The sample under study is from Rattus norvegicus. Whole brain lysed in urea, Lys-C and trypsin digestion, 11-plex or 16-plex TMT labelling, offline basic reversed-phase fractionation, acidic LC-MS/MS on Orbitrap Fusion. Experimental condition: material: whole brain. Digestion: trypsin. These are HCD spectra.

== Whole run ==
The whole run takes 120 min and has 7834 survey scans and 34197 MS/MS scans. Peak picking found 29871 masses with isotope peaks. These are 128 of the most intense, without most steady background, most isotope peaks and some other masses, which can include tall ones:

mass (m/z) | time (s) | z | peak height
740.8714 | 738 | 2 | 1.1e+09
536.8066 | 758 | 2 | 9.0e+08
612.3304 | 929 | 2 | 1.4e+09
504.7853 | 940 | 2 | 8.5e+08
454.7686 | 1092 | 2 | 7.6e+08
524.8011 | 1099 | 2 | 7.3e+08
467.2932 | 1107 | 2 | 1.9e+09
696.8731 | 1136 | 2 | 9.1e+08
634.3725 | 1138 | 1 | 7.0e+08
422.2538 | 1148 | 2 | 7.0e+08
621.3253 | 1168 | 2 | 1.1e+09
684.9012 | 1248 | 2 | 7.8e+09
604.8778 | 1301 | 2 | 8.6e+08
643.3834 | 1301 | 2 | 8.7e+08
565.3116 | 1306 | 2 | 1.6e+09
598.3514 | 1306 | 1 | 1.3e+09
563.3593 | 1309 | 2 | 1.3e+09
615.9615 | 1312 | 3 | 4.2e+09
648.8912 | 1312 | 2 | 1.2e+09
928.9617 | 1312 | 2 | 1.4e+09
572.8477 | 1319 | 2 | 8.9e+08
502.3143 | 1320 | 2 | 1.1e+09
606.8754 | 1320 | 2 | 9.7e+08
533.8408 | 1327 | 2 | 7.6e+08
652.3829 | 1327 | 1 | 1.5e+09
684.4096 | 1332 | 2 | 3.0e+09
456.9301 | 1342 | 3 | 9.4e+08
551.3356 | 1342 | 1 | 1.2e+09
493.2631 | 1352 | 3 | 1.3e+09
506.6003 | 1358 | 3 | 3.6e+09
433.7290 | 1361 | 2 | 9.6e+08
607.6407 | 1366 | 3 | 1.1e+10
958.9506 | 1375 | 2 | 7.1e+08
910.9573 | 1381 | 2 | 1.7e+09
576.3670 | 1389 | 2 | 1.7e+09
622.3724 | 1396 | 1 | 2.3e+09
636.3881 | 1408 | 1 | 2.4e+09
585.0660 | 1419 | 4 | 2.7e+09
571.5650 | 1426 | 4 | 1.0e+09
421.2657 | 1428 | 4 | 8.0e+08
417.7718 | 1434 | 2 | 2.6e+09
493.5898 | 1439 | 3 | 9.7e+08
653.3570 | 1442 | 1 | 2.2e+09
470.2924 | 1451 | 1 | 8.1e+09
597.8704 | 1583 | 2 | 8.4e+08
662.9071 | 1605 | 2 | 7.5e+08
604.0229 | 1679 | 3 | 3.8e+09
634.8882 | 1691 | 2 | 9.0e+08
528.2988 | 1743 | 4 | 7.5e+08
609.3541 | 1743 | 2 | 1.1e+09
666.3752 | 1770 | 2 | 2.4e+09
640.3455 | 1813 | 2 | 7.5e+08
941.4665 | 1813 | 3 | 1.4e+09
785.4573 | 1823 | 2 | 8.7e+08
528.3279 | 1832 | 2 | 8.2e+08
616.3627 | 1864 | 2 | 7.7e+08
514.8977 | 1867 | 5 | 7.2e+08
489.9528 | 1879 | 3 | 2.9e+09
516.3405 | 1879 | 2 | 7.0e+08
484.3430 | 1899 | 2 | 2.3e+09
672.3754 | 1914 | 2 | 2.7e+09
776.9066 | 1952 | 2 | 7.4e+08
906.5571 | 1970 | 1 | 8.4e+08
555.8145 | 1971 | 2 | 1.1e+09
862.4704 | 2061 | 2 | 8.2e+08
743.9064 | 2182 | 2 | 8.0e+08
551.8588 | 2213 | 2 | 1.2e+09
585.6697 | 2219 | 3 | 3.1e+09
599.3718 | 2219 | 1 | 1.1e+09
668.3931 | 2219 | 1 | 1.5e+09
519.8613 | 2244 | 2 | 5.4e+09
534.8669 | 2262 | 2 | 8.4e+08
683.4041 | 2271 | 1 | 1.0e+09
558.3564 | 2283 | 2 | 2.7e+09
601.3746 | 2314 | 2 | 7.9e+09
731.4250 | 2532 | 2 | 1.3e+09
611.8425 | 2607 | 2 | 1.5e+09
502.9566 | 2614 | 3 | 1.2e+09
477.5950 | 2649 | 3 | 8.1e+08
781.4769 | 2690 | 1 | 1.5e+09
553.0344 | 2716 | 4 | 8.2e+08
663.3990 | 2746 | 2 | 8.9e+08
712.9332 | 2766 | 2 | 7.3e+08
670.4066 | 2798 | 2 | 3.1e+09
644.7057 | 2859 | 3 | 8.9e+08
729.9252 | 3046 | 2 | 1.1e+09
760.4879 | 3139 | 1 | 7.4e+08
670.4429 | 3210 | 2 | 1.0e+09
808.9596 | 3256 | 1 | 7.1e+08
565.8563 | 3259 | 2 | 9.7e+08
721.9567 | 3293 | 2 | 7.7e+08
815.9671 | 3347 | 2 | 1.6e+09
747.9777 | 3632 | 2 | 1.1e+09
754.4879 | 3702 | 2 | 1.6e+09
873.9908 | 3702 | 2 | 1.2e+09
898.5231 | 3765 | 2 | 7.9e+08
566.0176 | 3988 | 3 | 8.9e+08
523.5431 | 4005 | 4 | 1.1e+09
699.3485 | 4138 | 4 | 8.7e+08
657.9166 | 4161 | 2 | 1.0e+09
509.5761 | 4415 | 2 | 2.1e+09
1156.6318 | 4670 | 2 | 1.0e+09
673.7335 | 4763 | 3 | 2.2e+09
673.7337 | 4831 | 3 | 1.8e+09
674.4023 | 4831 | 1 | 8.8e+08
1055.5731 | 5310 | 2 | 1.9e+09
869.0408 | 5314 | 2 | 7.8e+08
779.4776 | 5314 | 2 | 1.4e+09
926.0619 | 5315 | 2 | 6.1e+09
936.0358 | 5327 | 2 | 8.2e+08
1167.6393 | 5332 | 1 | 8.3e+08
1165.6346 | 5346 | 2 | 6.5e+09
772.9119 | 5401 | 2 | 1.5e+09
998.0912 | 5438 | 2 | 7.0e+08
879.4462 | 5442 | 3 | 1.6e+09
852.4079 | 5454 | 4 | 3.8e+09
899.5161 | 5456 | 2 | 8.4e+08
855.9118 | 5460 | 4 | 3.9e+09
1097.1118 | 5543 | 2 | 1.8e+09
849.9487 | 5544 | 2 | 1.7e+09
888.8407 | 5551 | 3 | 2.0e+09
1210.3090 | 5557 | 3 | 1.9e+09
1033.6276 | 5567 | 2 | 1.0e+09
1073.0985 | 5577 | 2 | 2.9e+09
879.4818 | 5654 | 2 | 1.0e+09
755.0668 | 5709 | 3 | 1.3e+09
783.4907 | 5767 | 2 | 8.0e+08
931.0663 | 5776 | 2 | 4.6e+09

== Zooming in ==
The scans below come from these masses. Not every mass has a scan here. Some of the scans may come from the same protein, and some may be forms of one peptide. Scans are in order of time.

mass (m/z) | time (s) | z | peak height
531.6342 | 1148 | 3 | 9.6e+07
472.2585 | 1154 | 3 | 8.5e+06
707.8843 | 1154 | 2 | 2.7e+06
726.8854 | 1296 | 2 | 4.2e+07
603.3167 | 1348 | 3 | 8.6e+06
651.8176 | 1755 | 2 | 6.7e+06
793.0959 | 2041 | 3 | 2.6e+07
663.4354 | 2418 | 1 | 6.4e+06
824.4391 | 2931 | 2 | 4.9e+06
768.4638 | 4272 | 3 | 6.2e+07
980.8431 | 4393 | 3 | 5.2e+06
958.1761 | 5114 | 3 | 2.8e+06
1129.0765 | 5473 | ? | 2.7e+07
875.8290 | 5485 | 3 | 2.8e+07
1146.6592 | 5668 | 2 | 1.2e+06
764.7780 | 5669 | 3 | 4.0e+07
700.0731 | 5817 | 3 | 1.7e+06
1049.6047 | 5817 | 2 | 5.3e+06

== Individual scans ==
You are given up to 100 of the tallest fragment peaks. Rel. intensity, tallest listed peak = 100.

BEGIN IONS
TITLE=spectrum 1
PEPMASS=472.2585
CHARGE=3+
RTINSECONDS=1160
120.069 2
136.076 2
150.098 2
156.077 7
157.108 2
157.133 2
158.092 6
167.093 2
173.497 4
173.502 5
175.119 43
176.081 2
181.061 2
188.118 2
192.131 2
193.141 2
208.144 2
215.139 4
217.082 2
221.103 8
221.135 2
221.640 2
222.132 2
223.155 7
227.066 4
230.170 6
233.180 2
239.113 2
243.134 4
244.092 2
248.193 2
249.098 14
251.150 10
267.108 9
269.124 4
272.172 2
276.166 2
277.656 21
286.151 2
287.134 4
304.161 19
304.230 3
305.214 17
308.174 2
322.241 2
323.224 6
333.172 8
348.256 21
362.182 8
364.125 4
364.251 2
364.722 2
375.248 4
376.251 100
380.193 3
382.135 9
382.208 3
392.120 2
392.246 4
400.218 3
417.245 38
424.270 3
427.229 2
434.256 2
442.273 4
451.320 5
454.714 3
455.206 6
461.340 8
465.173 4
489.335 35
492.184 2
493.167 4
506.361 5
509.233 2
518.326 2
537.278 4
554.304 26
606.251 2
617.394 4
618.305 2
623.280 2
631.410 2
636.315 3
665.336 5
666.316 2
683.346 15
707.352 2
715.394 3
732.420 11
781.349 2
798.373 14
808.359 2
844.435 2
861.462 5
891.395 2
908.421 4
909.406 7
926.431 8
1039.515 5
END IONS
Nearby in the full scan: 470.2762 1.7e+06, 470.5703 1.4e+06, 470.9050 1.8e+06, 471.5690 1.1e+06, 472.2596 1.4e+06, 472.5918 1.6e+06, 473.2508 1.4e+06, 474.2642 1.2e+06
Fragment annotation: 175.119 is y(1) +R | 304.161 is y(2) +E | 417.245 is y(3) +L | 554.304 is y(4) +H | 277.656 is y(4)++ | 683.346 is y(5) +E | 798.373 is y(6) +D | 926.431 is y(7) +Q | 1039.515 is y(8) +I | 376.251 is b(1) +[TMTpro]-A | 489.335 is b(2) +I | 617.394 is b(3) +Q | 732.420 is b(4) +D | 861.462 is b(5) +E | 157.108 is y(1)-H2O | 158.092 is y(1)-NH3 | 286.151 is y(2)-H2O | 287.134 is y(2)-NH3 | 400.218 is y(3)-NH3 | 537.278 is y(4)-NH3 | 665.336 is y(5)-H2O | 666.316 is y(5)-NH3 | 333.172 is y(5)-H2O++ | 781.349 is y(6)-NH3 | 908.421 is y(7)-H2O | 909.406 is y(7)-NH3 | 454.714 is y(7)-H2O++ | 455.206 is y(7)-NH3++ | 715.394 is b(4)-NH3 | 844.435 is b(5)-NH3 | 348.256 is a(1) | 461.340 is a(2) | 215.139 is int. LE-CO | 223.155 is int. HL-CO | 239.113 is int. EH-CO | 243.134 is int. LE | 244.092 is int. QD | 249.098 is int. EH-H2O | 251.150 is int. HL | 267.108 is int. EH | 362.182 is int. EHL-H2O | 364.125 is int. DEH-H2O | 380.193 is int. EHL | 382.135 is int. DEH | 509.233 is int. EHLE | 305.214 is cleaved tag
Interpretation: [TMTpro]-AIQDEHLER (confidence 0.99)
From: Transmembrane protein 266 (Tmem266, D3ZYW8)

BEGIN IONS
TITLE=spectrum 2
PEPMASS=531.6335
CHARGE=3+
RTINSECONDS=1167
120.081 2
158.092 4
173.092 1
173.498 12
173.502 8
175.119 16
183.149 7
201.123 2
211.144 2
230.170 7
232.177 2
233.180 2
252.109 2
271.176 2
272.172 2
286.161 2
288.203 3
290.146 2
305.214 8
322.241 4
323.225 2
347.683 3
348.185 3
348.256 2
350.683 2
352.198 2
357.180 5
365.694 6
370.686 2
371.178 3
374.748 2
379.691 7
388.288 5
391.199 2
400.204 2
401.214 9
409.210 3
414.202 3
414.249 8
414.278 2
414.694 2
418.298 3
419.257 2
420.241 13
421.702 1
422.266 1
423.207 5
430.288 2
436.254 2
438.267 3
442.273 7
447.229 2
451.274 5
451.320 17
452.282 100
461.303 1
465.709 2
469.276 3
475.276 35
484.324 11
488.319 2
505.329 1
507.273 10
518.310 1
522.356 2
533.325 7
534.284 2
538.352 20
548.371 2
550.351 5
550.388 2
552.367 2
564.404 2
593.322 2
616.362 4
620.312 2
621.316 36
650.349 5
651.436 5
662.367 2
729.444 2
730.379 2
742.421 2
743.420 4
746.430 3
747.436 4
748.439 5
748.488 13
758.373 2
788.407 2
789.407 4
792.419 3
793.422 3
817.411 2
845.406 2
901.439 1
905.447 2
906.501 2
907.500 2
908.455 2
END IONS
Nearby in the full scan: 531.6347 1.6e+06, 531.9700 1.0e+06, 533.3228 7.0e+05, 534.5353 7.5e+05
Fragment annotation: 451.320 is y(1) +K[TMTpro] | 538.352 is y(2) +S | 748.488 is y(4) +IP | 374.748 is y(4)++ | 442.273 is b(1) +[TMTpro]-H | 758.373 is b(4) +DSN | 379.691 is b(4)++ | 845.406 is b(5) +S | 423.207 is b(5)++ | 370.686 is b(4)-H2O++ | 371.178 is b(4)-NH3++ | 414.202 is b(5)-H2O++ | 414.694 is b(5)-NH3++ | 414.278 is a(1) | 730.379 is a(4) | 817.411 is a(5) | 305.214 is cleaved tag
Interpretation: [TMTpro]-HDSNSIPSK[TMTpro] (confidence 0.30) or [TMTpro]-HDSNSPISK[TMTpro] (confidence 0.30)
From: Atos homolog protein A (Atosa, A0A8I5ZMC3), if the peptide is right

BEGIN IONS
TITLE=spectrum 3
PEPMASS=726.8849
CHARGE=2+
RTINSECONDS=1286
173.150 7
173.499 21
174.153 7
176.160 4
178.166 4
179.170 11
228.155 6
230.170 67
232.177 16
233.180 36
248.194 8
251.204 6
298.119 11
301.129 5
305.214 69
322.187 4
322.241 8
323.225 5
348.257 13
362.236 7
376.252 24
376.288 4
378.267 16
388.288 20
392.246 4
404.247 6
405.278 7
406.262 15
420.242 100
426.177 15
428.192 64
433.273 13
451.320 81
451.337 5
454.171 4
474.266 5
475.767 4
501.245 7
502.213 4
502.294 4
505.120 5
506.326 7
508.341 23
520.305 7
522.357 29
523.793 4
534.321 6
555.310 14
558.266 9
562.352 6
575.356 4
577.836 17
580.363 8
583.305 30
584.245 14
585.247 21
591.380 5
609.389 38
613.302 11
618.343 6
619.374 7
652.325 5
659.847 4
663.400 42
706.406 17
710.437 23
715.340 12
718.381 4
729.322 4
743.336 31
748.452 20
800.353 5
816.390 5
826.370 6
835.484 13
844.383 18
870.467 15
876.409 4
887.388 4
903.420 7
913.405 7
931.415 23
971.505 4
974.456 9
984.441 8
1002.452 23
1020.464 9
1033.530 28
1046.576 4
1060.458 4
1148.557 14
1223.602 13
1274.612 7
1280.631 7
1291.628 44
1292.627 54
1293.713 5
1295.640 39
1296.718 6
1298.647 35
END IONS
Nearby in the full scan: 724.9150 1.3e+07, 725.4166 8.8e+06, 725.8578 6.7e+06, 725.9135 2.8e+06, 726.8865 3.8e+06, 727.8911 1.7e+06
Fragment annotation: 451.320 is y(1) +K[TMTpro] | 522.357 is y(2) +A | 609.389 is y(3) +S | 710.437 is y(4) +T | 870.467 is y(5) +C[Carbamidomethyl] | 1033.530 is y(6) +Y | 420.242 is b(1) +[TMTpro]-D | 583.305 is b(2) +Y | 743.336 is b(3) +C[Carbamidomethyl] | 844.383 is b(4) +T | 931.415 is b(5) +S | 1002.452 is b(6) +A | 591.380 is y(3)-H2O | 826.370 is b(4)-H2O | 913.405 is b(5)-H2O | 984.441 is b(6)-H2O | 392.246 is a(1) | 555.310 is a(2) | 715.340 is a(3) | 816.390 is a(4) | 903.420 is a(5) | 974.456 is a(6) | 305.214 is cleaved tag
Interpretation: [TMTpro]-DYC[Carbamidomethyl]TSAK[TMTpro] (confidence 0.99)
From: COP9 signalosome complex subunit 1 (Gps1, P97834)

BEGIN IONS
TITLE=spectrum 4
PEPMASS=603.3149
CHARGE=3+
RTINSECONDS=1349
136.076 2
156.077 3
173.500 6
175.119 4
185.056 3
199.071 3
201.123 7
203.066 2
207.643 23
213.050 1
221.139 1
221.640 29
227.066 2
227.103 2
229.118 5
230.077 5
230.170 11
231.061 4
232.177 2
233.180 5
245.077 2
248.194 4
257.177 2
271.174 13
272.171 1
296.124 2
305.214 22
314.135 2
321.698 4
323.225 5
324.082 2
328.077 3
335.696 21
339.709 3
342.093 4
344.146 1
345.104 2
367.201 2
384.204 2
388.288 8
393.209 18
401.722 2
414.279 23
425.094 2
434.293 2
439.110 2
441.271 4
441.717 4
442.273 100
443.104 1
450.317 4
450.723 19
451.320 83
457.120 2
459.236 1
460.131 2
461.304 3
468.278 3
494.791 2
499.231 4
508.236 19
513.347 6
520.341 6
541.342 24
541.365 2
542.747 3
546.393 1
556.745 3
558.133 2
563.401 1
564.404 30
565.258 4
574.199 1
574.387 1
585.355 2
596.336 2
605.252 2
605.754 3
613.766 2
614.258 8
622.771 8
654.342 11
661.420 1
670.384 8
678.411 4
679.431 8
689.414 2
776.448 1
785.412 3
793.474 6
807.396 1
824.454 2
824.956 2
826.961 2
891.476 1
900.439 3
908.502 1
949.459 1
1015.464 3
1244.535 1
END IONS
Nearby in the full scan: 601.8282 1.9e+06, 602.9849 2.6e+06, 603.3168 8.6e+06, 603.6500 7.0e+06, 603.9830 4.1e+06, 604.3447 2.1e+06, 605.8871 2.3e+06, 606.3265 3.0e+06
Fragment annotation: 451.320 is y(1) +K[TMTpro] | 564.404 is y(2) +L | 679.431 is y(3) +D | 793.474 is y(4) +N | 908.502 is y(5) +D | 442.273 is b(1) +[TMTpro]-H | 221.640 is b(1)++ | 541.342 is b(2) +V | 271.174 is b(2)++ | 670.384 is b(3) +E | 335.696 is b(3)++ | 785.412 is b(4) +D | 393.209 is b(4)++ | 900.439 is b(5) +D | 450.723 is b(5)++ | 1015.464 is b(6) +D | 508.236 is b(6)++ | 565.258 is b(7)++ +N | 1244.535 is b(8) +D | 622.771 is b(8)++ | 434.293 is y(1)-NH3 | 546.393 is y(2)-H2O | 661.420 is y(3)-H2O | 776.448 is y(4)-NH3 | 891.476 is y(5)-NH3 | 384.204 is b(4)-H2O++ | 441.717 is b(5)-H2O++ | 499.231 is b(6)-H2O++ | 556.745 is b(7)-NH3++ | 613.766 is b(8)-H2O++ | 614.258 is b(8)-NH3++ | 414.279 is a(1) | 513.347 is a(2) | 201.123 is int. VE-CO | 203.066 is int. DD-CO | 227.066 is int. ED-H2O | 229.118 is int. VE | 230.077 is int. DN | 231.061 is int. DD | 245.077 is int. ED | 344.146 is int. VED | 345.104 is int. DDN | 460.131 is int. DDDN | 305.214 is cleaved tag
Interpretation: [TMTpro]-HVEDDDNDLK[TMTpro] (confidence 0.99)
From: Ceramide kinase (Cerk, D3Z9Y3)

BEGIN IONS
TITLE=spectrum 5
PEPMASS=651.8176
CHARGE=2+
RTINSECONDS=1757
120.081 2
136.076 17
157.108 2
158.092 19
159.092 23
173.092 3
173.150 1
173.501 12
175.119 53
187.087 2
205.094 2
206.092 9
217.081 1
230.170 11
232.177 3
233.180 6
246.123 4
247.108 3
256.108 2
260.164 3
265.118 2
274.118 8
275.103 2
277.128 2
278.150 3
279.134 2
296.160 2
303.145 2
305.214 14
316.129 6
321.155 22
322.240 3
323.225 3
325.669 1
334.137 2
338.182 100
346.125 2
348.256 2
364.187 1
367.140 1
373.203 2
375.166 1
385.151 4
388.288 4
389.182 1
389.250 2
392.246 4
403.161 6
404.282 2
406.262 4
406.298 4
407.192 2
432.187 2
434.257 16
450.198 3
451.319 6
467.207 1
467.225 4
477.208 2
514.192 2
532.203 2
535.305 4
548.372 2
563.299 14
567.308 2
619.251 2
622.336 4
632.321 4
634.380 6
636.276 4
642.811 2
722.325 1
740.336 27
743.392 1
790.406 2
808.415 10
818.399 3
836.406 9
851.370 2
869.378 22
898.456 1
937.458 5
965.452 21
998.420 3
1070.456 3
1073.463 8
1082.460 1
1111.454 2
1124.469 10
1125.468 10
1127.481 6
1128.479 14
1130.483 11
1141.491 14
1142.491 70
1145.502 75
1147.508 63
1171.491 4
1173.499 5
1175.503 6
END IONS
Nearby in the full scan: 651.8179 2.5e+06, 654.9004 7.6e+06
Fragment annotation: 175.119 is y(1) +R | 338.182 is y(2) +Y | 467.225 is y(3) +E | 740.336 is y(5) +SW | 869.378 is y(6) +E | 434.257 is b(1) +[TMTpro]-E | 563.299 is b(2) +E | 836.406 is b(4) +SW | 965.452 is b(5) +E | 157.108 is y(1)-H2O | 158.092 is y(1)-NH3 | 321.155 is y(2)-NH3 | 450.198 is y(3)-NH3 | 636.276 is y(4)-NH3 | 722.325 is y(5)-H2O | 851.370 is y(6)-H2O | 632.321 is b(3)-H2O | 818.399 is b(4)-H2O | 406.262 is a(1) | 535.305 is a(2) | 622.336 is a(3) | 808.415 is a(4) | 937.458 is a(5) | 642.811 is precursor-H2O++ | 217.081 is int. ES | 246.123 is int. SW-CO | 256.108 is int. SW-H2O | 274.118 is int. SW | 316.129 is int. WE | 385.151 is int. ESW-H2O | 403.161 is int. ESW | 532.203 is int. ESWE | 136.076 is imm(Y) | 159.092 is imm(W) | 305.214 is cleaved tag
Interpretation: [TMTpro]-EESWEYR (confidence 0.60)
From: LUC7-like (Luc7l1, G3V9R0), if the peptide is right

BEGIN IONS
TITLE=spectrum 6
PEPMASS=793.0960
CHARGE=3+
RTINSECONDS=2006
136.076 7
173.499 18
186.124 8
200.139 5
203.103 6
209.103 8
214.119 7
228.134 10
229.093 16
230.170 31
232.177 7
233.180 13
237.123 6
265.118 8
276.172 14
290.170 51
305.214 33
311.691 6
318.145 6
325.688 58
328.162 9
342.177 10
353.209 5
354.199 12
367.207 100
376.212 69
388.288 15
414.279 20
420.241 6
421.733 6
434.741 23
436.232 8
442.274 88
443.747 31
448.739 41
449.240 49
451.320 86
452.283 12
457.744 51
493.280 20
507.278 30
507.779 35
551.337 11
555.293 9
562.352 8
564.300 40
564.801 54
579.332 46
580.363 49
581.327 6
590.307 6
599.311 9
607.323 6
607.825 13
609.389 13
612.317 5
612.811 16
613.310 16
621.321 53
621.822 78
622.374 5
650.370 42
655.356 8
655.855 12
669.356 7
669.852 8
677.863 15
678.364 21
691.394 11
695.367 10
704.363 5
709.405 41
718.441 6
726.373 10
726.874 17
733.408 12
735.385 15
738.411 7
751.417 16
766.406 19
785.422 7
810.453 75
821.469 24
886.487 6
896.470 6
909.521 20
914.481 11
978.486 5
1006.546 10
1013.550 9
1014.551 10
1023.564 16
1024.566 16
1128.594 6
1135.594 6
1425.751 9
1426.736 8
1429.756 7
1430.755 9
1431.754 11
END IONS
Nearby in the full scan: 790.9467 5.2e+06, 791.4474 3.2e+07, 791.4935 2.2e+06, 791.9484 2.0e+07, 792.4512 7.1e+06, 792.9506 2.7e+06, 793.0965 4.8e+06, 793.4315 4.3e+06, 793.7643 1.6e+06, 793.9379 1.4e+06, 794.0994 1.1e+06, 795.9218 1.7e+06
Fragment annotation: 451.320 is y(1) +K[TMTpro] | 580.363 is y(2) +E | 709.405 is y(3) +E | 810.453 is y(4) +T | 909.521 is y(5) +V | 1023.564 is y(6) +N | 442.274 is b(1) +[TMTpro]-H | 579.332 is b(2) +H | 290.170 is b(2)++ | 650.370 is b(3) +A | 325.688 is b(3)++ | 751.417 is b(4) +T | 376.212 is b(4)++ | 914.481 is b(5) +Y | 457.744 is b(5)++ | 1013.550 is b(6) +V | 507.278 is b(6)++ | 564.300 is b(7)++ +N | 621.321 is b(8)++ +N | 677.863 is b(9)++ +L | 562.352 is y(2)-H2O | 691.394 is y(3)-H2O | 1006.546 is y(6)-NH3 | 733.408 is b(4)-H2O | 367.207 is b(4)-H2O++ | 896.470 is b(5)-H2O | 448.739 is b(5)-H2O++ | 555.293 is b(7)-H2O++ | 612.317 is b(8)-H2O++ | 612.811 is b(8)-NH3++ | 669.356 is b(9)-NH3++ | 726.373 is b(10)-NH3++ | 414.279 is a(1) | 551.337 is a(2) | 622.374 is a(3) | 886.487 is a(5) | 186.124 is int. VN-CO | 200.139 is int. NL-CO | 209.103 is int. HA | 214.119 is int. VN | 228.134 is int. NL | 229.093 is int. NN | 237.123 is int. TY-CO | 265.118 is int. TY | 328.162 is int. VNN | 342.177 is int. NNL | 136.076 is imm(Y) | 305.214 is cleaved tag | 507.779 is b(6)++ M+1 | 564.801 is b(7)++ M+1 | 613.310 is b(8)-NH3++ M+1 | 621.822 is b(8)++ M+1 | 669.852 is b(9)-NH3++ M+1 | 678.364 is b(9)++ M+1 | 726.874 is b(10)-NH3++ M+1 | 1014.551 is b(6) M+1 | 1024.566 is y(6) M+1
Interpretation: [TMTpro]-HHATYVNNLNVTEEK[TMTpro] (confidence 0.99)
From: Superoxide dismutase [Mn], mitochondrial (Sod2, P07895)

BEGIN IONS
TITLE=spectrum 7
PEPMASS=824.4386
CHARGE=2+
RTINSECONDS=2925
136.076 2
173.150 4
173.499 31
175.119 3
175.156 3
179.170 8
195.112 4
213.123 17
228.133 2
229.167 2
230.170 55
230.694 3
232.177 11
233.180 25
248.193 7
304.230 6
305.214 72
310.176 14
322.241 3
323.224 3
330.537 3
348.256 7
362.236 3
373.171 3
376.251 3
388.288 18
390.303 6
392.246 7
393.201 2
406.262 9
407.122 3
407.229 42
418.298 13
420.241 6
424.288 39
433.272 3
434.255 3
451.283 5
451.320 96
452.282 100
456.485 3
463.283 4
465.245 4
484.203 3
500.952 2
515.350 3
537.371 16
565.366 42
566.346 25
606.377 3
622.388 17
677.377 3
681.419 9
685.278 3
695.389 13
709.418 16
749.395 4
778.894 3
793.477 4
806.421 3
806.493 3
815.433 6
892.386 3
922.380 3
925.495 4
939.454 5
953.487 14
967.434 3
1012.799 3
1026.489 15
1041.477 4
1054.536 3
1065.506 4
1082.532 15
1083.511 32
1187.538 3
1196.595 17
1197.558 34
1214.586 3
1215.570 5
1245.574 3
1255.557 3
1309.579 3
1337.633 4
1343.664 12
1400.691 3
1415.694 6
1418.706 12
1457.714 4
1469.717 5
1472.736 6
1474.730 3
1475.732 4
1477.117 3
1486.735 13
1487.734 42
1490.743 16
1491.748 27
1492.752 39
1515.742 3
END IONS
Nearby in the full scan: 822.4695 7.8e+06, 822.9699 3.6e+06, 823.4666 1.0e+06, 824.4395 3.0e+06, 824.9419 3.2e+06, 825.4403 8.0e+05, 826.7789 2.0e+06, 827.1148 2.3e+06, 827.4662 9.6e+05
Fragment annotation: 451.320 is y(1) +K[TMTpro] | 566.346 is y(2) +D | 695.389 is y(3) +E | 939.454 is y(5) +DE | 1026.489 is y(6) +S | 1083.511 is y(7) +G | 1196.595 is y(8) +L | 452.282 is b(1) +[TMTpro]-F | 565.366 is b(2) +L | 622.388 is b(3) +G | 709.418 is b(4) +S | 953.487 is b(6) +DE | 1082.532 is b(7) +E | 1197.558 is b(8) +D | 677.377 is y(3)-H2O | 806.421 is y(4)-H2O | 1065.506 is y(7)-H2O | 424.288 is a(1) | 537.371 is a(2) | 925.495 is a(6) | 1054.536 is a(7) | 815.433 is precursor-H2O++ | 373.171 is int. LGSD | 305.214 is cleaved tag
Interpretation: [TMTpro]-FLGSDEEDK[TMTpro] (confidence 0.99)
From: Nuclear pore complex protein Nup88 (Nup88, O08658)

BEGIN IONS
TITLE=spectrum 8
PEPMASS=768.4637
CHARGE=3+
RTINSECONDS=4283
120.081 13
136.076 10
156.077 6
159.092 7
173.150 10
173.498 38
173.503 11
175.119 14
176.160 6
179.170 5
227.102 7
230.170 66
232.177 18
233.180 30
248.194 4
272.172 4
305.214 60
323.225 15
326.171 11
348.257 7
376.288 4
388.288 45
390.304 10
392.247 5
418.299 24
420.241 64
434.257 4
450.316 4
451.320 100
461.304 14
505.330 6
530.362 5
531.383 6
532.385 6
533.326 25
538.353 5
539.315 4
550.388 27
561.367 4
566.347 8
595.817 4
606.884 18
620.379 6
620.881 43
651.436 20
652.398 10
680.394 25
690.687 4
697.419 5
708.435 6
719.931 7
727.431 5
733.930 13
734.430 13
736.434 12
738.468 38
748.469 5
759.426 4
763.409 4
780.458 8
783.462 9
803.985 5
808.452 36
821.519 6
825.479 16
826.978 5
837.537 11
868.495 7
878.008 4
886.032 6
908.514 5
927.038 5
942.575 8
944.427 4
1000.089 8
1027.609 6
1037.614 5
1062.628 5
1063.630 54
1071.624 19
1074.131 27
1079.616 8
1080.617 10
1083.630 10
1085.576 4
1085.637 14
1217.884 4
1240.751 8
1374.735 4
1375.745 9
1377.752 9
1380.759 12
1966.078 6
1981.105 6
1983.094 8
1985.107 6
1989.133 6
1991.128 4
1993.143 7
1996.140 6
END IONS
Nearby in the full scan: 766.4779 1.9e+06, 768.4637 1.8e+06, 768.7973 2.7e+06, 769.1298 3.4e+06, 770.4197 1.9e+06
Fragment annotation: 451.320 is y(1) +K[TMTpro] | 550.388 is y(2) +V | 651.436 is y(3) +T | 738.468 is y(4) +S | 837.537 is y(5) +V | 1063.630 is y(7) +PE | 748.469 is y(8)++ +K[TMTpro] | 886.032 is y(10)++ +FQ | 942.575 is y(11)++ +L | 420.241 is b(1) +[TMTpro]-D | 533.326 is b(2) +L | 680.394 is b(3) +F | 808.452 is b(4) +Q | 1240.751 is b(5) +K[TMTpro] | 620.881 is b(5)++ | 733.930 is b(7)++ +PE | 783.462 is b(8)++ +V | 826.978 is b(9)++ +S | 927.038 is b(11)++ +TV | 803.985 is y(9)-NH3++ | 868.495 is b(10)-H2O++ | 392.247 is a(1) | 505.330 is a(2) | 652.398 is a(3) | 780.458 is a(4) | 227.102 is int. PE | 326.171 is int. PEV | 530.362 is int. K[TMTpro]P | 561.367 is int. QK[TMTpro] | 708.435 is int. FQK[TMTpro] | 821.519 is int. LFQK[TMTpro] | 120.081 is imm(F) | 305.214 is cleaved tag | 734.430 is b(7)++ M+1
Interpretation: [TMTpro]-DLFQK[TMTpro]PEVSTVK[TMTpro] (confidence 0.99)
From: Heat shock 70 kDa protein 12A (Hspa12a, A0A8I6A691)

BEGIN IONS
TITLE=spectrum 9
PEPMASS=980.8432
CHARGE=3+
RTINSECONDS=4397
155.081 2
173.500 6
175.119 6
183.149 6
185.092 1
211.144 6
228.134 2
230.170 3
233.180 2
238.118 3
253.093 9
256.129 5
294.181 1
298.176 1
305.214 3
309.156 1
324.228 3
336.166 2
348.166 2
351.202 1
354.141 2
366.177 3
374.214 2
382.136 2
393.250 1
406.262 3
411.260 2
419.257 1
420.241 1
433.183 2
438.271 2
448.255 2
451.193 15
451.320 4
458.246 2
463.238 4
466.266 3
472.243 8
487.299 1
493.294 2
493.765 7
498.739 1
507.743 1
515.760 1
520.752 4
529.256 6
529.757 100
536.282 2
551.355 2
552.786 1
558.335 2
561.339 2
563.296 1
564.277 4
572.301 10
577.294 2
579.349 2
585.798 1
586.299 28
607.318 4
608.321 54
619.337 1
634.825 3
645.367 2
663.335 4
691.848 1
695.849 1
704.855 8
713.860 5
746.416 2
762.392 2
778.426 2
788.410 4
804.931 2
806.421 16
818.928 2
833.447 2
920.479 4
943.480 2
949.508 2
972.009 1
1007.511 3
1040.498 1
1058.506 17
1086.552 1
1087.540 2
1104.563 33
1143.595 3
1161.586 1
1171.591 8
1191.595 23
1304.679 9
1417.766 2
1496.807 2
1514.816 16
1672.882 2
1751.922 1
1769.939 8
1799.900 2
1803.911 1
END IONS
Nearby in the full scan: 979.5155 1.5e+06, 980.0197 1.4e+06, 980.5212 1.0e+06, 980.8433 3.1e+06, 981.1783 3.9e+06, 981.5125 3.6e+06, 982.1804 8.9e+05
Fragment annotation: 175.119 is y(1) +R | 374.214 is y(4) +GAA | 487.299 is y(5) +L | 558.335 is y(6) +A | 645.367 is y(7) +S | 746.416 is y(8) +T | 833.447 is y(9) +S | 920.479 is y(10) +S | 1007.511 is y(11) +S | 1104.563 is y(12) +P | 552.786 is y(12)++ | 1191.595 is y(13) +S | 1304.679 is y(14) +L | 1417.766 is y(15) +L | 1514.816 is y(16) +P | 1672.882 is y(18) +GT | 1769.939 is y(19) +P | 406.262 is b(1) +[TMTpro]-T | 493.294 is b(2) +S | 608.321 is b(3) +D | 806.421 is b(5) +PT | 943.480 is b(6) +H | 472.243 is b(6)++ | 1058.506 is b(7) +D | 529.757 is b(7)++ | 1171.591 is b(8) +L | 586.299 is b(8)++ | 634.825 is b(9)++ +P | 663.335 is b(10)++ +G | 713.860 is b(11)++ +T | 762.392 is b(12)++ +P | 818.928 is b(13)++ +L | 1086.552 is y(12)-H2O | 1087.540 is y(12)-NH3 | 1496.807 is y(16)-H2O | 1751.922 is y(19)-H2O | 788.410 is b(5)-H2O | 463.238 is b(6)-H2O++ | 1040.498 is b(7)-H2O | 520.752 is b(7)-H2O++ | 577.294 is b(8)-H2O++ | 704.855 is b(11)-H2O++ | 778.426 is a(5) | 1143.595 is a(8) | 155.081 is int. PG | 183.149 is int. LP-CO | 185.092 is int. SP | 211.144 is int. LP | 238.118 is int. PGT-H2O | 253.093 is int. HD | 256.129 is int. PGT | 298.176 is int. LSP | 324.228 is int. PLL | 336.166 is int. PTH | 354.141 is int. THD | 366.177 is int. HDL | 411.260 is int. PLLS | 451.193 is int. DPTH | 466.266 is int. PGTPL | 564.277 is int. PTHDL | 579.349 is int. PGTPLL | 305.214 is cleaved tag
Interpretation: [TMTpro]-TSDPTHDLPGTPLLSPSSSTSALGAAR (confidence 0.99)
From: Protein TANC2 (Tanc1, A6JF67)

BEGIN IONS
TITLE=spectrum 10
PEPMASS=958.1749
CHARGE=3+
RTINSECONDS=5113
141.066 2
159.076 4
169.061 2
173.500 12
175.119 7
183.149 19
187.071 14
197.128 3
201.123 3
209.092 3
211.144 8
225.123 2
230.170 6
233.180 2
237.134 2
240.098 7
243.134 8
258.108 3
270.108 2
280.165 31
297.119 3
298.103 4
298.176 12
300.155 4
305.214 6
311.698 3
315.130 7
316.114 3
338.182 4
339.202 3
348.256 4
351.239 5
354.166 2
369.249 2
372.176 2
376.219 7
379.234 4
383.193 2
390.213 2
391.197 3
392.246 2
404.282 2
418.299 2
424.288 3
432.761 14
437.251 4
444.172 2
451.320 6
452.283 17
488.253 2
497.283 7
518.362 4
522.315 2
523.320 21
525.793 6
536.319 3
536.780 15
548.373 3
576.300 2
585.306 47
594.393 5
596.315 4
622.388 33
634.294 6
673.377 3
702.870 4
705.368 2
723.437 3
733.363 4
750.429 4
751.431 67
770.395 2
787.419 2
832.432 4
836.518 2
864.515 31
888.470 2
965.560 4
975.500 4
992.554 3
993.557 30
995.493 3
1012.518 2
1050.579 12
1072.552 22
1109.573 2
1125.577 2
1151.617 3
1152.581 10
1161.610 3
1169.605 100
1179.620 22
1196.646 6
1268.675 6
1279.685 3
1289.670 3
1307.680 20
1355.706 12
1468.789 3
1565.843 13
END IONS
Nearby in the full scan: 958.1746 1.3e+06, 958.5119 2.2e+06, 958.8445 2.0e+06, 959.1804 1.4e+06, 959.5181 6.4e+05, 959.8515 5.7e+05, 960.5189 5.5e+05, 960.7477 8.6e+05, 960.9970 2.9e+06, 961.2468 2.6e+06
Fragment annotation: 175.119 is y(1) +R | 338.182 is y(2) +Y | 437.251 is y(3) +V | 536.319 is y(4) +V | 673.377 is y(5) +H | 787.419 is y(6) +N | 888.470 is y(7) +T | 975.500 is y(8) +S | 488.253 is y(8)++ | 1072.552 is y(9) +P | 536.780 is y(9)++ | 1169.605 is y(10) +P | 585.306 is y(10)++ | 1268.675 is y(11) +V | 1355.706 is y(12) +S | 1468.789 is y(13) +I | 1565.843 is y(14) +P | 452.283 is b(1) +[TMTpro]-F | 523.320 is b(2) +A | 622.388 is b(3) +V | 751.431 is b(4) +E | 864.515 is b(5) +L | 993.557 is b(6) +E | 1050.579 is b(7) +G | 1179.620 is b(8) +E | 1307.680 is b(9) +Q | 770.395 is y(6)-NH3 | 1152.581 is y(10)-NH3 | 576.300 is y(10)-H2O++ | 1161.610 is b(8)-H2O | 1289.670 is b(9)-H2O | 424.288 is a(1) | 594.393 is a(3) | 723.437 is a(4) | 836.518 is a(5) | 965.560 is a(6) | 1279.685 is a(9) | 159.076 is int. EG-CO | 169.061 is int. EG-H2O | 183.149 is int. PI-CO | 187.071 is int. EG | 197.128 is int. VP | 201.123 is int. IS | 211.144 is int. PI | 225.123 is int. EL-H2O | 237.134 is int. HV | 240.098 is int. EQ-H2O | 243.134 is int. EL | 258.108 is int. EQ | 280.165 is int. PIS-H2O | 297.119 is int. GEQ-H2O | 298.103 is int. EGE-H2O | 298.176 is int. PIS | 300.155 is int. AVE | 315.130 is int. GEQ | 316.114 is int. EGE | 339.202 is int. QPI | 354.166 is int. ELE-H2O | 372.176 is int. ELE | 383.193 is int. PPST | 444.172 is int. EGEQ | 634.294 is int. PPSTNH | 305.214 is cleaved tag
Interpretation: [TMTpro]-FAVELEGEQPISVPPSTNHVVYR (confidence 0.99)
From: Delta-1-pyrroline-5-carboxylate dehydrogenase, mitochondrial (Aldh4a1, P0C2X9)

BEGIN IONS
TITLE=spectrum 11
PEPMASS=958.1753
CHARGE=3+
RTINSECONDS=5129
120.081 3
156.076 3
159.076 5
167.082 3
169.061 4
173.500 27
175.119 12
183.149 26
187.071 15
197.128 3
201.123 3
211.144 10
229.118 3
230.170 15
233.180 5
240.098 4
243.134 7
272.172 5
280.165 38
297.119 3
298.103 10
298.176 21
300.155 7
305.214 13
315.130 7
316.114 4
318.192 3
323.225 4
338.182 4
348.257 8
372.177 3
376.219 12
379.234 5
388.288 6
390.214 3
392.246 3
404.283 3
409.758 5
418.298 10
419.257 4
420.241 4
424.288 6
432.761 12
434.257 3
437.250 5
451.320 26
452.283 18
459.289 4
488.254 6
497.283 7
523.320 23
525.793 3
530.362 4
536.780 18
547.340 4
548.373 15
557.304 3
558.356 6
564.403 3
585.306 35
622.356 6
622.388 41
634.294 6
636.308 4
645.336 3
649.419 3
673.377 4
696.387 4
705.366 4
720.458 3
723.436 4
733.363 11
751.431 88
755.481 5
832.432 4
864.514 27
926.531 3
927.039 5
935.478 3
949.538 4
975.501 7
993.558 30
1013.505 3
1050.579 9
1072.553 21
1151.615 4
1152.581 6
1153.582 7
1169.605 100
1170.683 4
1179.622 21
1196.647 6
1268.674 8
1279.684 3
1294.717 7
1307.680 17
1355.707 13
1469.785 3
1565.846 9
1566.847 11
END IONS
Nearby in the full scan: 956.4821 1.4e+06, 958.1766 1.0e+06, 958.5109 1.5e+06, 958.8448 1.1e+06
Same precursor as scan 10 and at about the same time. Shared peaks include that scan's y(8)++, y(9), y(9)++, y(10), y(10)++, y(11), y(12) and y(14).
Fragment annotation: 175.119 is y(1) +R | 338.182 is y(2) +Y | 437.250 is y(3) +V | 673.377 is y(5) +HV | 975.501 is y(8) +STN | 488.254 is y(8)++ | 1072.553 is y(9) +P | 536.780 is y(9)++ | 1169.605 is y(10) +P | 585.306 is y(10)++ | 1268.674 is y(11) +V | 1355.707 is y(12) +S | 1565.846 is y(14) +PI | 452.283 is b(1) +[TMTpro]-F | 523.320 is b(2) +A | 622.388 is b(3) +V | 751.431 is b(4) +E | 864.514 is b(5) +L | 993.558 is b(6) +E | 1050.579 is b(7) +G | 1179.622 is b(8) +E | 1307.680 is b(9) +Q | 1152.581 is y(10)-NH3 | 424.288 is a(1) | 723.436 is a(4) | 1279.684 is a(9) | 159.076 is int. EG-CO | 169.061 is int. EG-H2O | 183.149 is int. PI-CO | 187.071 is int. EG | 197.128 is int. VP | 201.123 is int. IS | 211.144 is int. PI | 229.118 is int. VE | 243.134 is int. EL | 280.165 is int. PIS-H2O | 297.119 is int. GEQ-H2O | 298.103 is int. EGE-H2O | 298.176 is int. PIS | 300.155 is int. AVE | 315.130 is int. GEQ | 316.114 is int. EGE | 372.177 is int. ELE | 634.294 is int. PPSTNH | 636.308 is int. PSTNHV | 120.081 is imm(F) | 305.214 is cleaved tag | 1153.582 is y(10)-NH3 M+1 | 1566.847 is y(14) M+1
Interpretation: [TMTpro]-FAVELEGEQPISVPPSTNHVVYR (confidence 0.99)
From: Delta-1-pyrroline-5-carboxylate dehydrogenase, mitochondrial (Aldh4a1, P0C2X9)

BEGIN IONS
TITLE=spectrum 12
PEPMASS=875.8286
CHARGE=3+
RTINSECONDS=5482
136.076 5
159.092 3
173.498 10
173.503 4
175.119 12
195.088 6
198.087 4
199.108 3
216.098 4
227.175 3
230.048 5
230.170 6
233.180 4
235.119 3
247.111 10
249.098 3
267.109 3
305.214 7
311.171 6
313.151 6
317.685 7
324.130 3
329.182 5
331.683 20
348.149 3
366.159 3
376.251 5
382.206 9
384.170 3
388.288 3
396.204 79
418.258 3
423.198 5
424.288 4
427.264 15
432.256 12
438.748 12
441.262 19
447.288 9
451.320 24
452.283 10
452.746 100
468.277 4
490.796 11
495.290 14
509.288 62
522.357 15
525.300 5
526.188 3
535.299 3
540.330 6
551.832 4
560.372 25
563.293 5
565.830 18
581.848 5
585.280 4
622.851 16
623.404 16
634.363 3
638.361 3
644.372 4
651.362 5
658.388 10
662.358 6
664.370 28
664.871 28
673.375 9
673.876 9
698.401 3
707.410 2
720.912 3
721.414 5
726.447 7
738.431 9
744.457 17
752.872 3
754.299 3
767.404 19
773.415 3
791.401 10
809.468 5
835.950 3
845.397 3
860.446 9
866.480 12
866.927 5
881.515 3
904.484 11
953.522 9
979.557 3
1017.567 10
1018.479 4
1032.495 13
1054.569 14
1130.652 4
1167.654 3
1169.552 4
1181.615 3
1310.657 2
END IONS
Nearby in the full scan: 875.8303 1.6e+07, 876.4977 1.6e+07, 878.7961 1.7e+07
Fragment annotation: 451.320 is y(1) +K[TMTpro] | 522.357 is y(2) +A | 623.404 is y(3) +T | 738.431 is y(4) +D | 809.468 is y(5) +A | 953.522 is y(7) +SG | 1054.569 is y(8) +T | 1167.654 is y(9) +I | 468.277 is b(1) +[TMTpro]-Y | 525.300 is b(2) +G | 662.358 is b(3) +H | 331.683 is b(3)++ | 791.401 is b(4) +E | 396.204 is b(4)++ | 904.484 is b(5) +L | 452.746 is b(5)++ | 1017.567 is b(6) +L | 509.288 is b(6)++ | 1130.652 is b(7) +I | 565.830 is b(7)++ | 622.851 is b(8)++ +N | 673.375 is b(9)++ +T | 664.370 is b(9)-H2O++ | 720.912 is b(10)-H2O++ | 634.363 is a(3) | 195.088 is int. GH | 198.087 is int. NT-H2O | 216.098 is int. NT | 227.175 is int. LL | 249.098 is int. HE-H2O | 267.109 is int. HE | 311.171 is int. INT-H2O | 324.130 is int. GHE | 329.182 is int. INT | 136.076 is imm(Y) | 305.214 is cleaved tag | 664.871 is b(9)-H2O++ M+1 | 673.876 is b(9)++ M+1 | 721.414 is b(10)-H2O++ M+1
Interpretation: [TMTpro]-YGHELLINTLITSGADTAK[TMTpro] (confidence 0.99)
From: Ankyrin repeat domain 28 (Ankrd28, A0A8I6APS9)

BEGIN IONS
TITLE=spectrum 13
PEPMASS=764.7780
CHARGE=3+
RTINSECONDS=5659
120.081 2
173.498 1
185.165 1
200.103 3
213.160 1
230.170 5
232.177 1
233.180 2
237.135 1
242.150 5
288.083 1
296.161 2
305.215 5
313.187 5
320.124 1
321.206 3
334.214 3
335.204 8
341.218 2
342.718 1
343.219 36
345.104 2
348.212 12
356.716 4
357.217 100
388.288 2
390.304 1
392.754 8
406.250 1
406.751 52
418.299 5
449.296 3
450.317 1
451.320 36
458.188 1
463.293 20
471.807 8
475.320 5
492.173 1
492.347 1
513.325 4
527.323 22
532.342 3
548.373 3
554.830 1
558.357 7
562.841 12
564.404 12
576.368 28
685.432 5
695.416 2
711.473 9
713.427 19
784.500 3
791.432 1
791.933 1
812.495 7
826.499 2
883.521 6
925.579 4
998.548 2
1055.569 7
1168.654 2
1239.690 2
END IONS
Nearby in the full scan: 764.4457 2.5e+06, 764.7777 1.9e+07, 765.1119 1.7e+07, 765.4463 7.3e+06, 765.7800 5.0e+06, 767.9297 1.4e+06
Fragment annotation: 451.320 is y(1) +K[TMTpro] | 564.404 is y(2) +I | 711.473 is y(3) +F | 826.499 is y(4) +D | 883.521 is y(5) +G | 998.548 is y(6) +D | 1055.569 is y(7) +G | 1168.654 is y(8) +L | 1239.690 is y(9) +A | 418.299 is b(1) +[TMTpro]-L | 475.320 is b(2) +G | 576.368 is b(3) +T | 713.427 is b(4) +H | 357.217 is b(4)++ | 812.495 is b(5) +V | 406.751 is b(5)++ | 925.579 is b(6) +L | 463.293 is b(6)++ | 527.323 is b(7)++ +Q | 562.841 is b(8)++ +A | 791.432 is b(13)++ | 558.357 is b(3)-H2O | 695.416 is b(4)-H2O | 348.212 is b(4)-H2O++ | 390.304 is a(1) | 548.373 is a(3) | 685.432 is a(4) | 784.500 is a(5) | 185.165 is int. VL-CO | 200.103 is int. QA | 213.160 is int. VL | 237.135 is int. HV | 242.150 is int. LQ | 288.083 is int. DGD | 313.187 is int. LQA | 320.124 is int. GDF | 341.218 is int. VLQ | 345.104 is int. GDGD | 120.081 is imm(F) | 305.215 is cleaved tag | 791.933 is b(13)++ M+1
Interpretation: [TMTpro]-LGTHVLQALGDGDFIK[TMTpro] (confidence 0.99)
From: Phosphoenolpyruvate carboxykinase [GTP], mitochondrial (Pck2, F1LQJ7)

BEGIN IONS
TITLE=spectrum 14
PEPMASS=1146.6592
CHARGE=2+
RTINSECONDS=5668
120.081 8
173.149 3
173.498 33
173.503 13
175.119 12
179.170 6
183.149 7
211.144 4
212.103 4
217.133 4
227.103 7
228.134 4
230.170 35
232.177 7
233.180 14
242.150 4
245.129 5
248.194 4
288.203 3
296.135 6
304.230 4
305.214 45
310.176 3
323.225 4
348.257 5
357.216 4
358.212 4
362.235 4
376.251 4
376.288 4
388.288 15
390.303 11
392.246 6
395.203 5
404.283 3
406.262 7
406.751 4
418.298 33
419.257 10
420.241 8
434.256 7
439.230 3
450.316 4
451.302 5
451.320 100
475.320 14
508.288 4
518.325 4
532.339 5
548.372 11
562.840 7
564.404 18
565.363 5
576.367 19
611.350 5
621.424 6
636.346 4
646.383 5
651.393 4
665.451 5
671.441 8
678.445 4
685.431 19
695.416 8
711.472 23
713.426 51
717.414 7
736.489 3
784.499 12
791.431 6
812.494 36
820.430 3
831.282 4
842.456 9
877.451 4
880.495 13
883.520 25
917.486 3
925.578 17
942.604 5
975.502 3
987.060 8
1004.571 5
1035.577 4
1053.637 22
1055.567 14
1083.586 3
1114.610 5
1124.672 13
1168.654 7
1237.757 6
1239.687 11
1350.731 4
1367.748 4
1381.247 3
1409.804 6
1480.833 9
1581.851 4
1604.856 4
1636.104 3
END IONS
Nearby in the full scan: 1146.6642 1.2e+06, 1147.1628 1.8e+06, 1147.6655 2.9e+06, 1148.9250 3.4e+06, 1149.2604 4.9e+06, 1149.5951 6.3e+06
Same neutral mass as scan 13, in a different charge state and at about the same time. Shared peaks include that scan's b(13)++, y(1), y(2), y(3), y(5), y(7), y(8) and y(9).
Fragment annotation: 451.320 is y(1) +K[TMTpro] | 564.404 is y(2) +I | 711.472 is y(3) +F | 883.520 is y(5) +GD | 1055.567 is y(7) +GD | 1168.654 is y(8) +L | 1239.687 is y(9) +A | 1367.748 is y(10) +Q | 1480.833 is y(11) +L | 418.298 is b(1) +[TMTpro]-L | 475.320 is b(2) +G | 576.367 is b(3) +T | 713.426 is b(4) +H | 812.494 is b(5) +V | 925.578 is b(6) +L | 1053.637 is b(7) +Q | 1124.672 is b(8) +A | 562.840 is b(8)++ | 1237.757 is b(9) +L | 1409.804 is b(11) +GD | 1581.851 is b(13) +GD | 791.431 is b(13)++ | 1350.731 is y(10)-NH3 | 695.416 is b(4)-H2O | 390.303 is a(1) | 548.372 is a(3) | 685.431 is a(4) | 784.499 is a(5) | 242.150 is int. LQ | 296.135 is int. GTH | 395.203 is int. GTHV | 120.081 is imm(F) | 305.214 is cleaved tag
Interpretation: [TMTpro]-LGTHVLQALGDGDFIK[TMTpro] (confidence 0.99)
From: Phosphoenolpyruvate carboxykinase [GTP], mitochondrial (Pck2, F1LQJ7)

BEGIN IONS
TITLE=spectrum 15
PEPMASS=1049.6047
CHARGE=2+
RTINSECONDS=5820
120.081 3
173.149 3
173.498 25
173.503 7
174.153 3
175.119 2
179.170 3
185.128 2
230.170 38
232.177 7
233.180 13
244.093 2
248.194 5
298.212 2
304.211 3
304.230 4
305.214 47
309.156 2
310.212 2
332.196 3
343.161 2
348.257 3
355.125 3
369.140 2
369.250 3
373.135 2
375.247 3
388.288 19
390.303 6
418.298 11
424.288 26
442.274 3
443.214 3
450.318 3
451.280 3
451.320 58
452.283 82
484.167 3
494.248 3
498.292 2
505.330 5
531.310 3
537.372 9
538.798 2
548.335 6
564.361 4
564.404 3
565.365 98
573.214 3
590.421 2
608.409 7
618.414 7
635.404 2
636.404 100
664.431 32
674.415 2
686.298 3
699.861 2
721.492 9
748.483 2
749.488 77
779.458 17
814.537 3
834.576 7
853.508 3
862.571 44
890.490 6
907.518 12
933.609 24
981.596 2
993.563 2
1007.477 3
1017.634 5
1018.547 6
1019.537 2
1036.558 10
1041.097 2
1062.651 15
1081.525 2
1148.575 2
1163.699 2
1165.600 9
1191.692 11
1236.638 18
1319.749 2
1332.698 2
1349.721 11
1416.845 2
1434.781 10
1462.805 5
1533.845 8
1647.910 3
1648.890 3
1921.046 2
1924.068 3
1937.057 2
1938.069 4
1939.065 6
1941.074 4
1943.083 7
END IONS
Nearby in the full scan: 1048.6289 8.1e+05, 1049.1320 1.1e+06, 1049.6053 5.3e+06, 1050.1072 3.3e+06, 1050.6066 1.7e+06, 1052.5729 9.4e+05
Fragment annotation: 451.320 is y(1) +K[TMTpro] | 664.431 is y(3) +VN | 779.458 is y(4) +D | 907.518 is y(5) +Q | 1036.558 is y(6) +E | 1165.600 is y(7) +E | 1236.638 is y(8) +A | 1349.721 is y(9) +L | 1462.805 is y(10) +L | 452.283 is b(1) +[TMTpro]-F | 565.365 is b(2) +L | 636.404 is b(3) +A | 749.488 is b(4) +L | 862.571 is b(5) +L | 933.609 is b(6) +A | 1062.651 is b(7) +E | 1191.692 is b(8) +E | 1319.749 is b(9) +Q | 1434.781 is b(10) +D | 1533.845 is b(11) +V | 548.335 is y(2)-NH3 | 890.490 is y(5)-NH3 | 1018.547 is y(6)-H2O | 1019.537 is y(6)-NH3 | 1148.575 is y(7)-NH3 | 1332.698 is y(9)-NH3 | 424.288 is a(1) | 537.372 is a(2) | 608.409 is a(3) | 721.492 is a(4) | 834.576 is a(5) | 1163.699 is a(8) | 1041.097 is precursor-NH3++ | 185.128 is int. LA | 244.093 is int. QD | 298.212 is int. LAL | 343.161 is int. QDV | 355.125 is int. EQD-H2O | 369.250 is int. ALLA | 373.135 is int. EQD | 443.214 is int. LAEE | 120.081 is imm(F) | 305.214 is cleaved tag
Interpretation: [TMTpro]-FLALLAEEQDVNK[TMTpro] (confidence 0.99)
From: SH3 domain-binding protein 1 (Sh3bp1, D3ZFJ3)

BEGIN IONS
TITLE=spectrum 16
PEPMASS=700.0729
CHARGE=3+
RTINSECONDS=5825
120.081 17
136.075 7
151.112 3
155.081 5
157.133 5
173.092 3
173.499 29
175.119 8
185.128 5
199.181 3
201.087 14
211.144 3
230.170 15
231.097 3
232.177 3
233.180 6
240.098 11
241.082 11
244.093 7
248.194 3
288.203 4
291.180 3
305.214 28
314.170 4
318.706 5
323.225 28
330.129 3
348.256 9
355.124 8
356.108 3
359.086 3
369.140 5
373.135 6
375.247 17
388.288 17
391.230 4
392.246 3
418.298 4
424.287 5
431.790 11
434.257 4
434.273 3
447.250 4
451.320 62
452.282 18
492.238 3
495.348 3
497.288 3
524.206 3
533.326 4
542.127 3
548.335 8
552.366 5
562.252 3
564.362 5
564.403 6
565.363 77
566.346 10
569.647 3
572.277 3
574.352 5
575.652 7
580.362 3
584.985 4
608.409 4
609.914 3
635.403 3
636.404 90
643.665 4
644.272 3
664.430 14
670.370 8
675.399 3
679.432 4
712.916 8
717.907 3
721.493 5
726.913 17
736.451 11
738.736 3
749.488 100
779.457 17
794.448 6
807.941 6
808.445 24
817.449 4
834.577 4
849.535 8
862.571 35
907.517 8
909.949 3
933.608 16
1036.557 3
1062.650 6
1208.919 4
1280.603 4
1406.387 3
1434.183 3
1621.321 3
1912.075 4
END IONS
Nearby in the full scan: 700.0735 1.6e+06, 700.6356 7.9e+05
Same neutral mass as scan 15, at another charge and at about the same time. Shared peaks include that scan's b(5), b(6), b(7), y(1), y(3), y(4), y(5) and y(6).
Fragment annotation: 451.320 is y(1) +K[TMTpro] | 664.430 is y(3) +VN | 779.457 is y(4) +D | 907.517 is y(5) +Q | 1036.557 is y(6) +E | 452.282 is b(1) +[TMTpro]-F | 565.363 is b(2) +L | 636.404 is b(3) +A | 749.488 is b(4) +L | 862.571 is b(5) +L | 933.608 is b(6) +A | 1062.650 is b(7) +E | 548.335 is y(2)-NH3 | 424.287 is a(1) | 608.409 is a(3) | 721.493 is a(4) | 834.577 is a(5) | 157.133 is int. LA-CO | 173.092 is int. AE-CO | 185.128 is int. LA | 201.087 is int. AE | 244.093 is int. QD | 314.170 is int. LAE | 330.129 is int. AEE | 355.124 is int. EQD-H2O | 373.135 is int. EQD | 120.081 is imm(F) | 305.214 is cleaved tag
Interpretation: [TMTpro]-FLALLAEEQDVNK[TMTpro] (confidence 0.99)
From: SH3 domain-binding protein 1 (Sh3bp1, D3ZFJ3)

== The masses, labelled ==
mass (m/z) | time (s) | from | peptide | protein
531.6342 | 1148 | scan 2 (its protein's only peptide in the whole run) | [TMTpro]-HDSNSIPSK[TMTpro] (only a guess) | Atosa, if the peptide is right (rests on one peptide)
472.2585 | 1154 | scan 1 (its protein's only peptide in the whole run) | [TMTpro]-AIQDEHLER | Tmem266 (rests on one peptide)
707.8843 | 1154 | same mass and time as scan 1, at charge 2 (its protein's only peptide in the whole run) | [TMTpro]-AIQDEHLER | Tmem266 (rests on one peptide)
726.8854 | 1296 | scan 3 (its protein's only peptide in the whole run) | [TMTpro]-DYC[Carbamidomethyl]TSAK[TMTpro] | Gps1 (rests on one peptide)
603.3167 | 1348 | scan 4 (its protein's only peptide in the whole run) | [TMTpro]-HVEDDDNDLK[TMTpro] | Cerk (rests on one peptide)
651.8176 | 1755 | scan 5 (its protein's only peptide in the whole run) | [TMTpro]-EESWEYR (uncertain) | Luc7l1, if the peptide is right (rests on one peptide)
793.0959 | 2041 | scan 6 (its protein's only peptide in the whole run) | [TMTpro]-HHATYVNNLNVTEEK[TMTpro] | Sod2 (rests on one peptide)
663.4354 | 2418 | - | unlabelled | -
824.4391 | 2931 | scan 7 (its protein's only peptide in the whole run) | [TMTpro]-FLGSDEEDK[TMTpro] | Nup88 (rests on one peptide)
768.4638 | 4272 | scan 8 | [TMTpro]-DLFQK[TMTpro]PEVSTVK[TMTpro] | Hspa12a
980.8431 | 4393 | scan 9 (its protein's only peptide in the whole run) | [TMTpro]-TSDPTHDLPGTPLLSPSSSTSALGAAR | Tanc1 (rests on one peptide)
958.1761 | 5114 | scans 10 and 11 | [TMTpro]-FAVELEGEQPISVPPSTNHVVYR | Aldh4a1
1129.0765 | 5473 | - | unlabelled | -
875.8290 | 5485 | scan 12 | [TMTpro]-YGHELLINTLITSGADTAK[TMTpro] | Ankrd28
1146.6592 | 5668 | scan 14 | [TMTpro]-LGTHVLQALGDGDFIK[TMTpro] | Pck2
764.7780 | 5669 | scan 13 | [TMTpro]-LGTHVLQALGDGDFIK[TMTpro] | Pck2
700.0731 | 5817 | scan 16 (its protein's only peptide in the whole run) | [TMTpro]-FLALLAEEQDVNK[TMTpro] | Sh3bp1 (rests on one peptide)
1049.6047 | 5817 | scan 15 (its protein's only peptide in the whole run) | [TMTpro]-FLALLAEEQDVNK[TMTpro] | Sh3bp1 (rests on one peptide)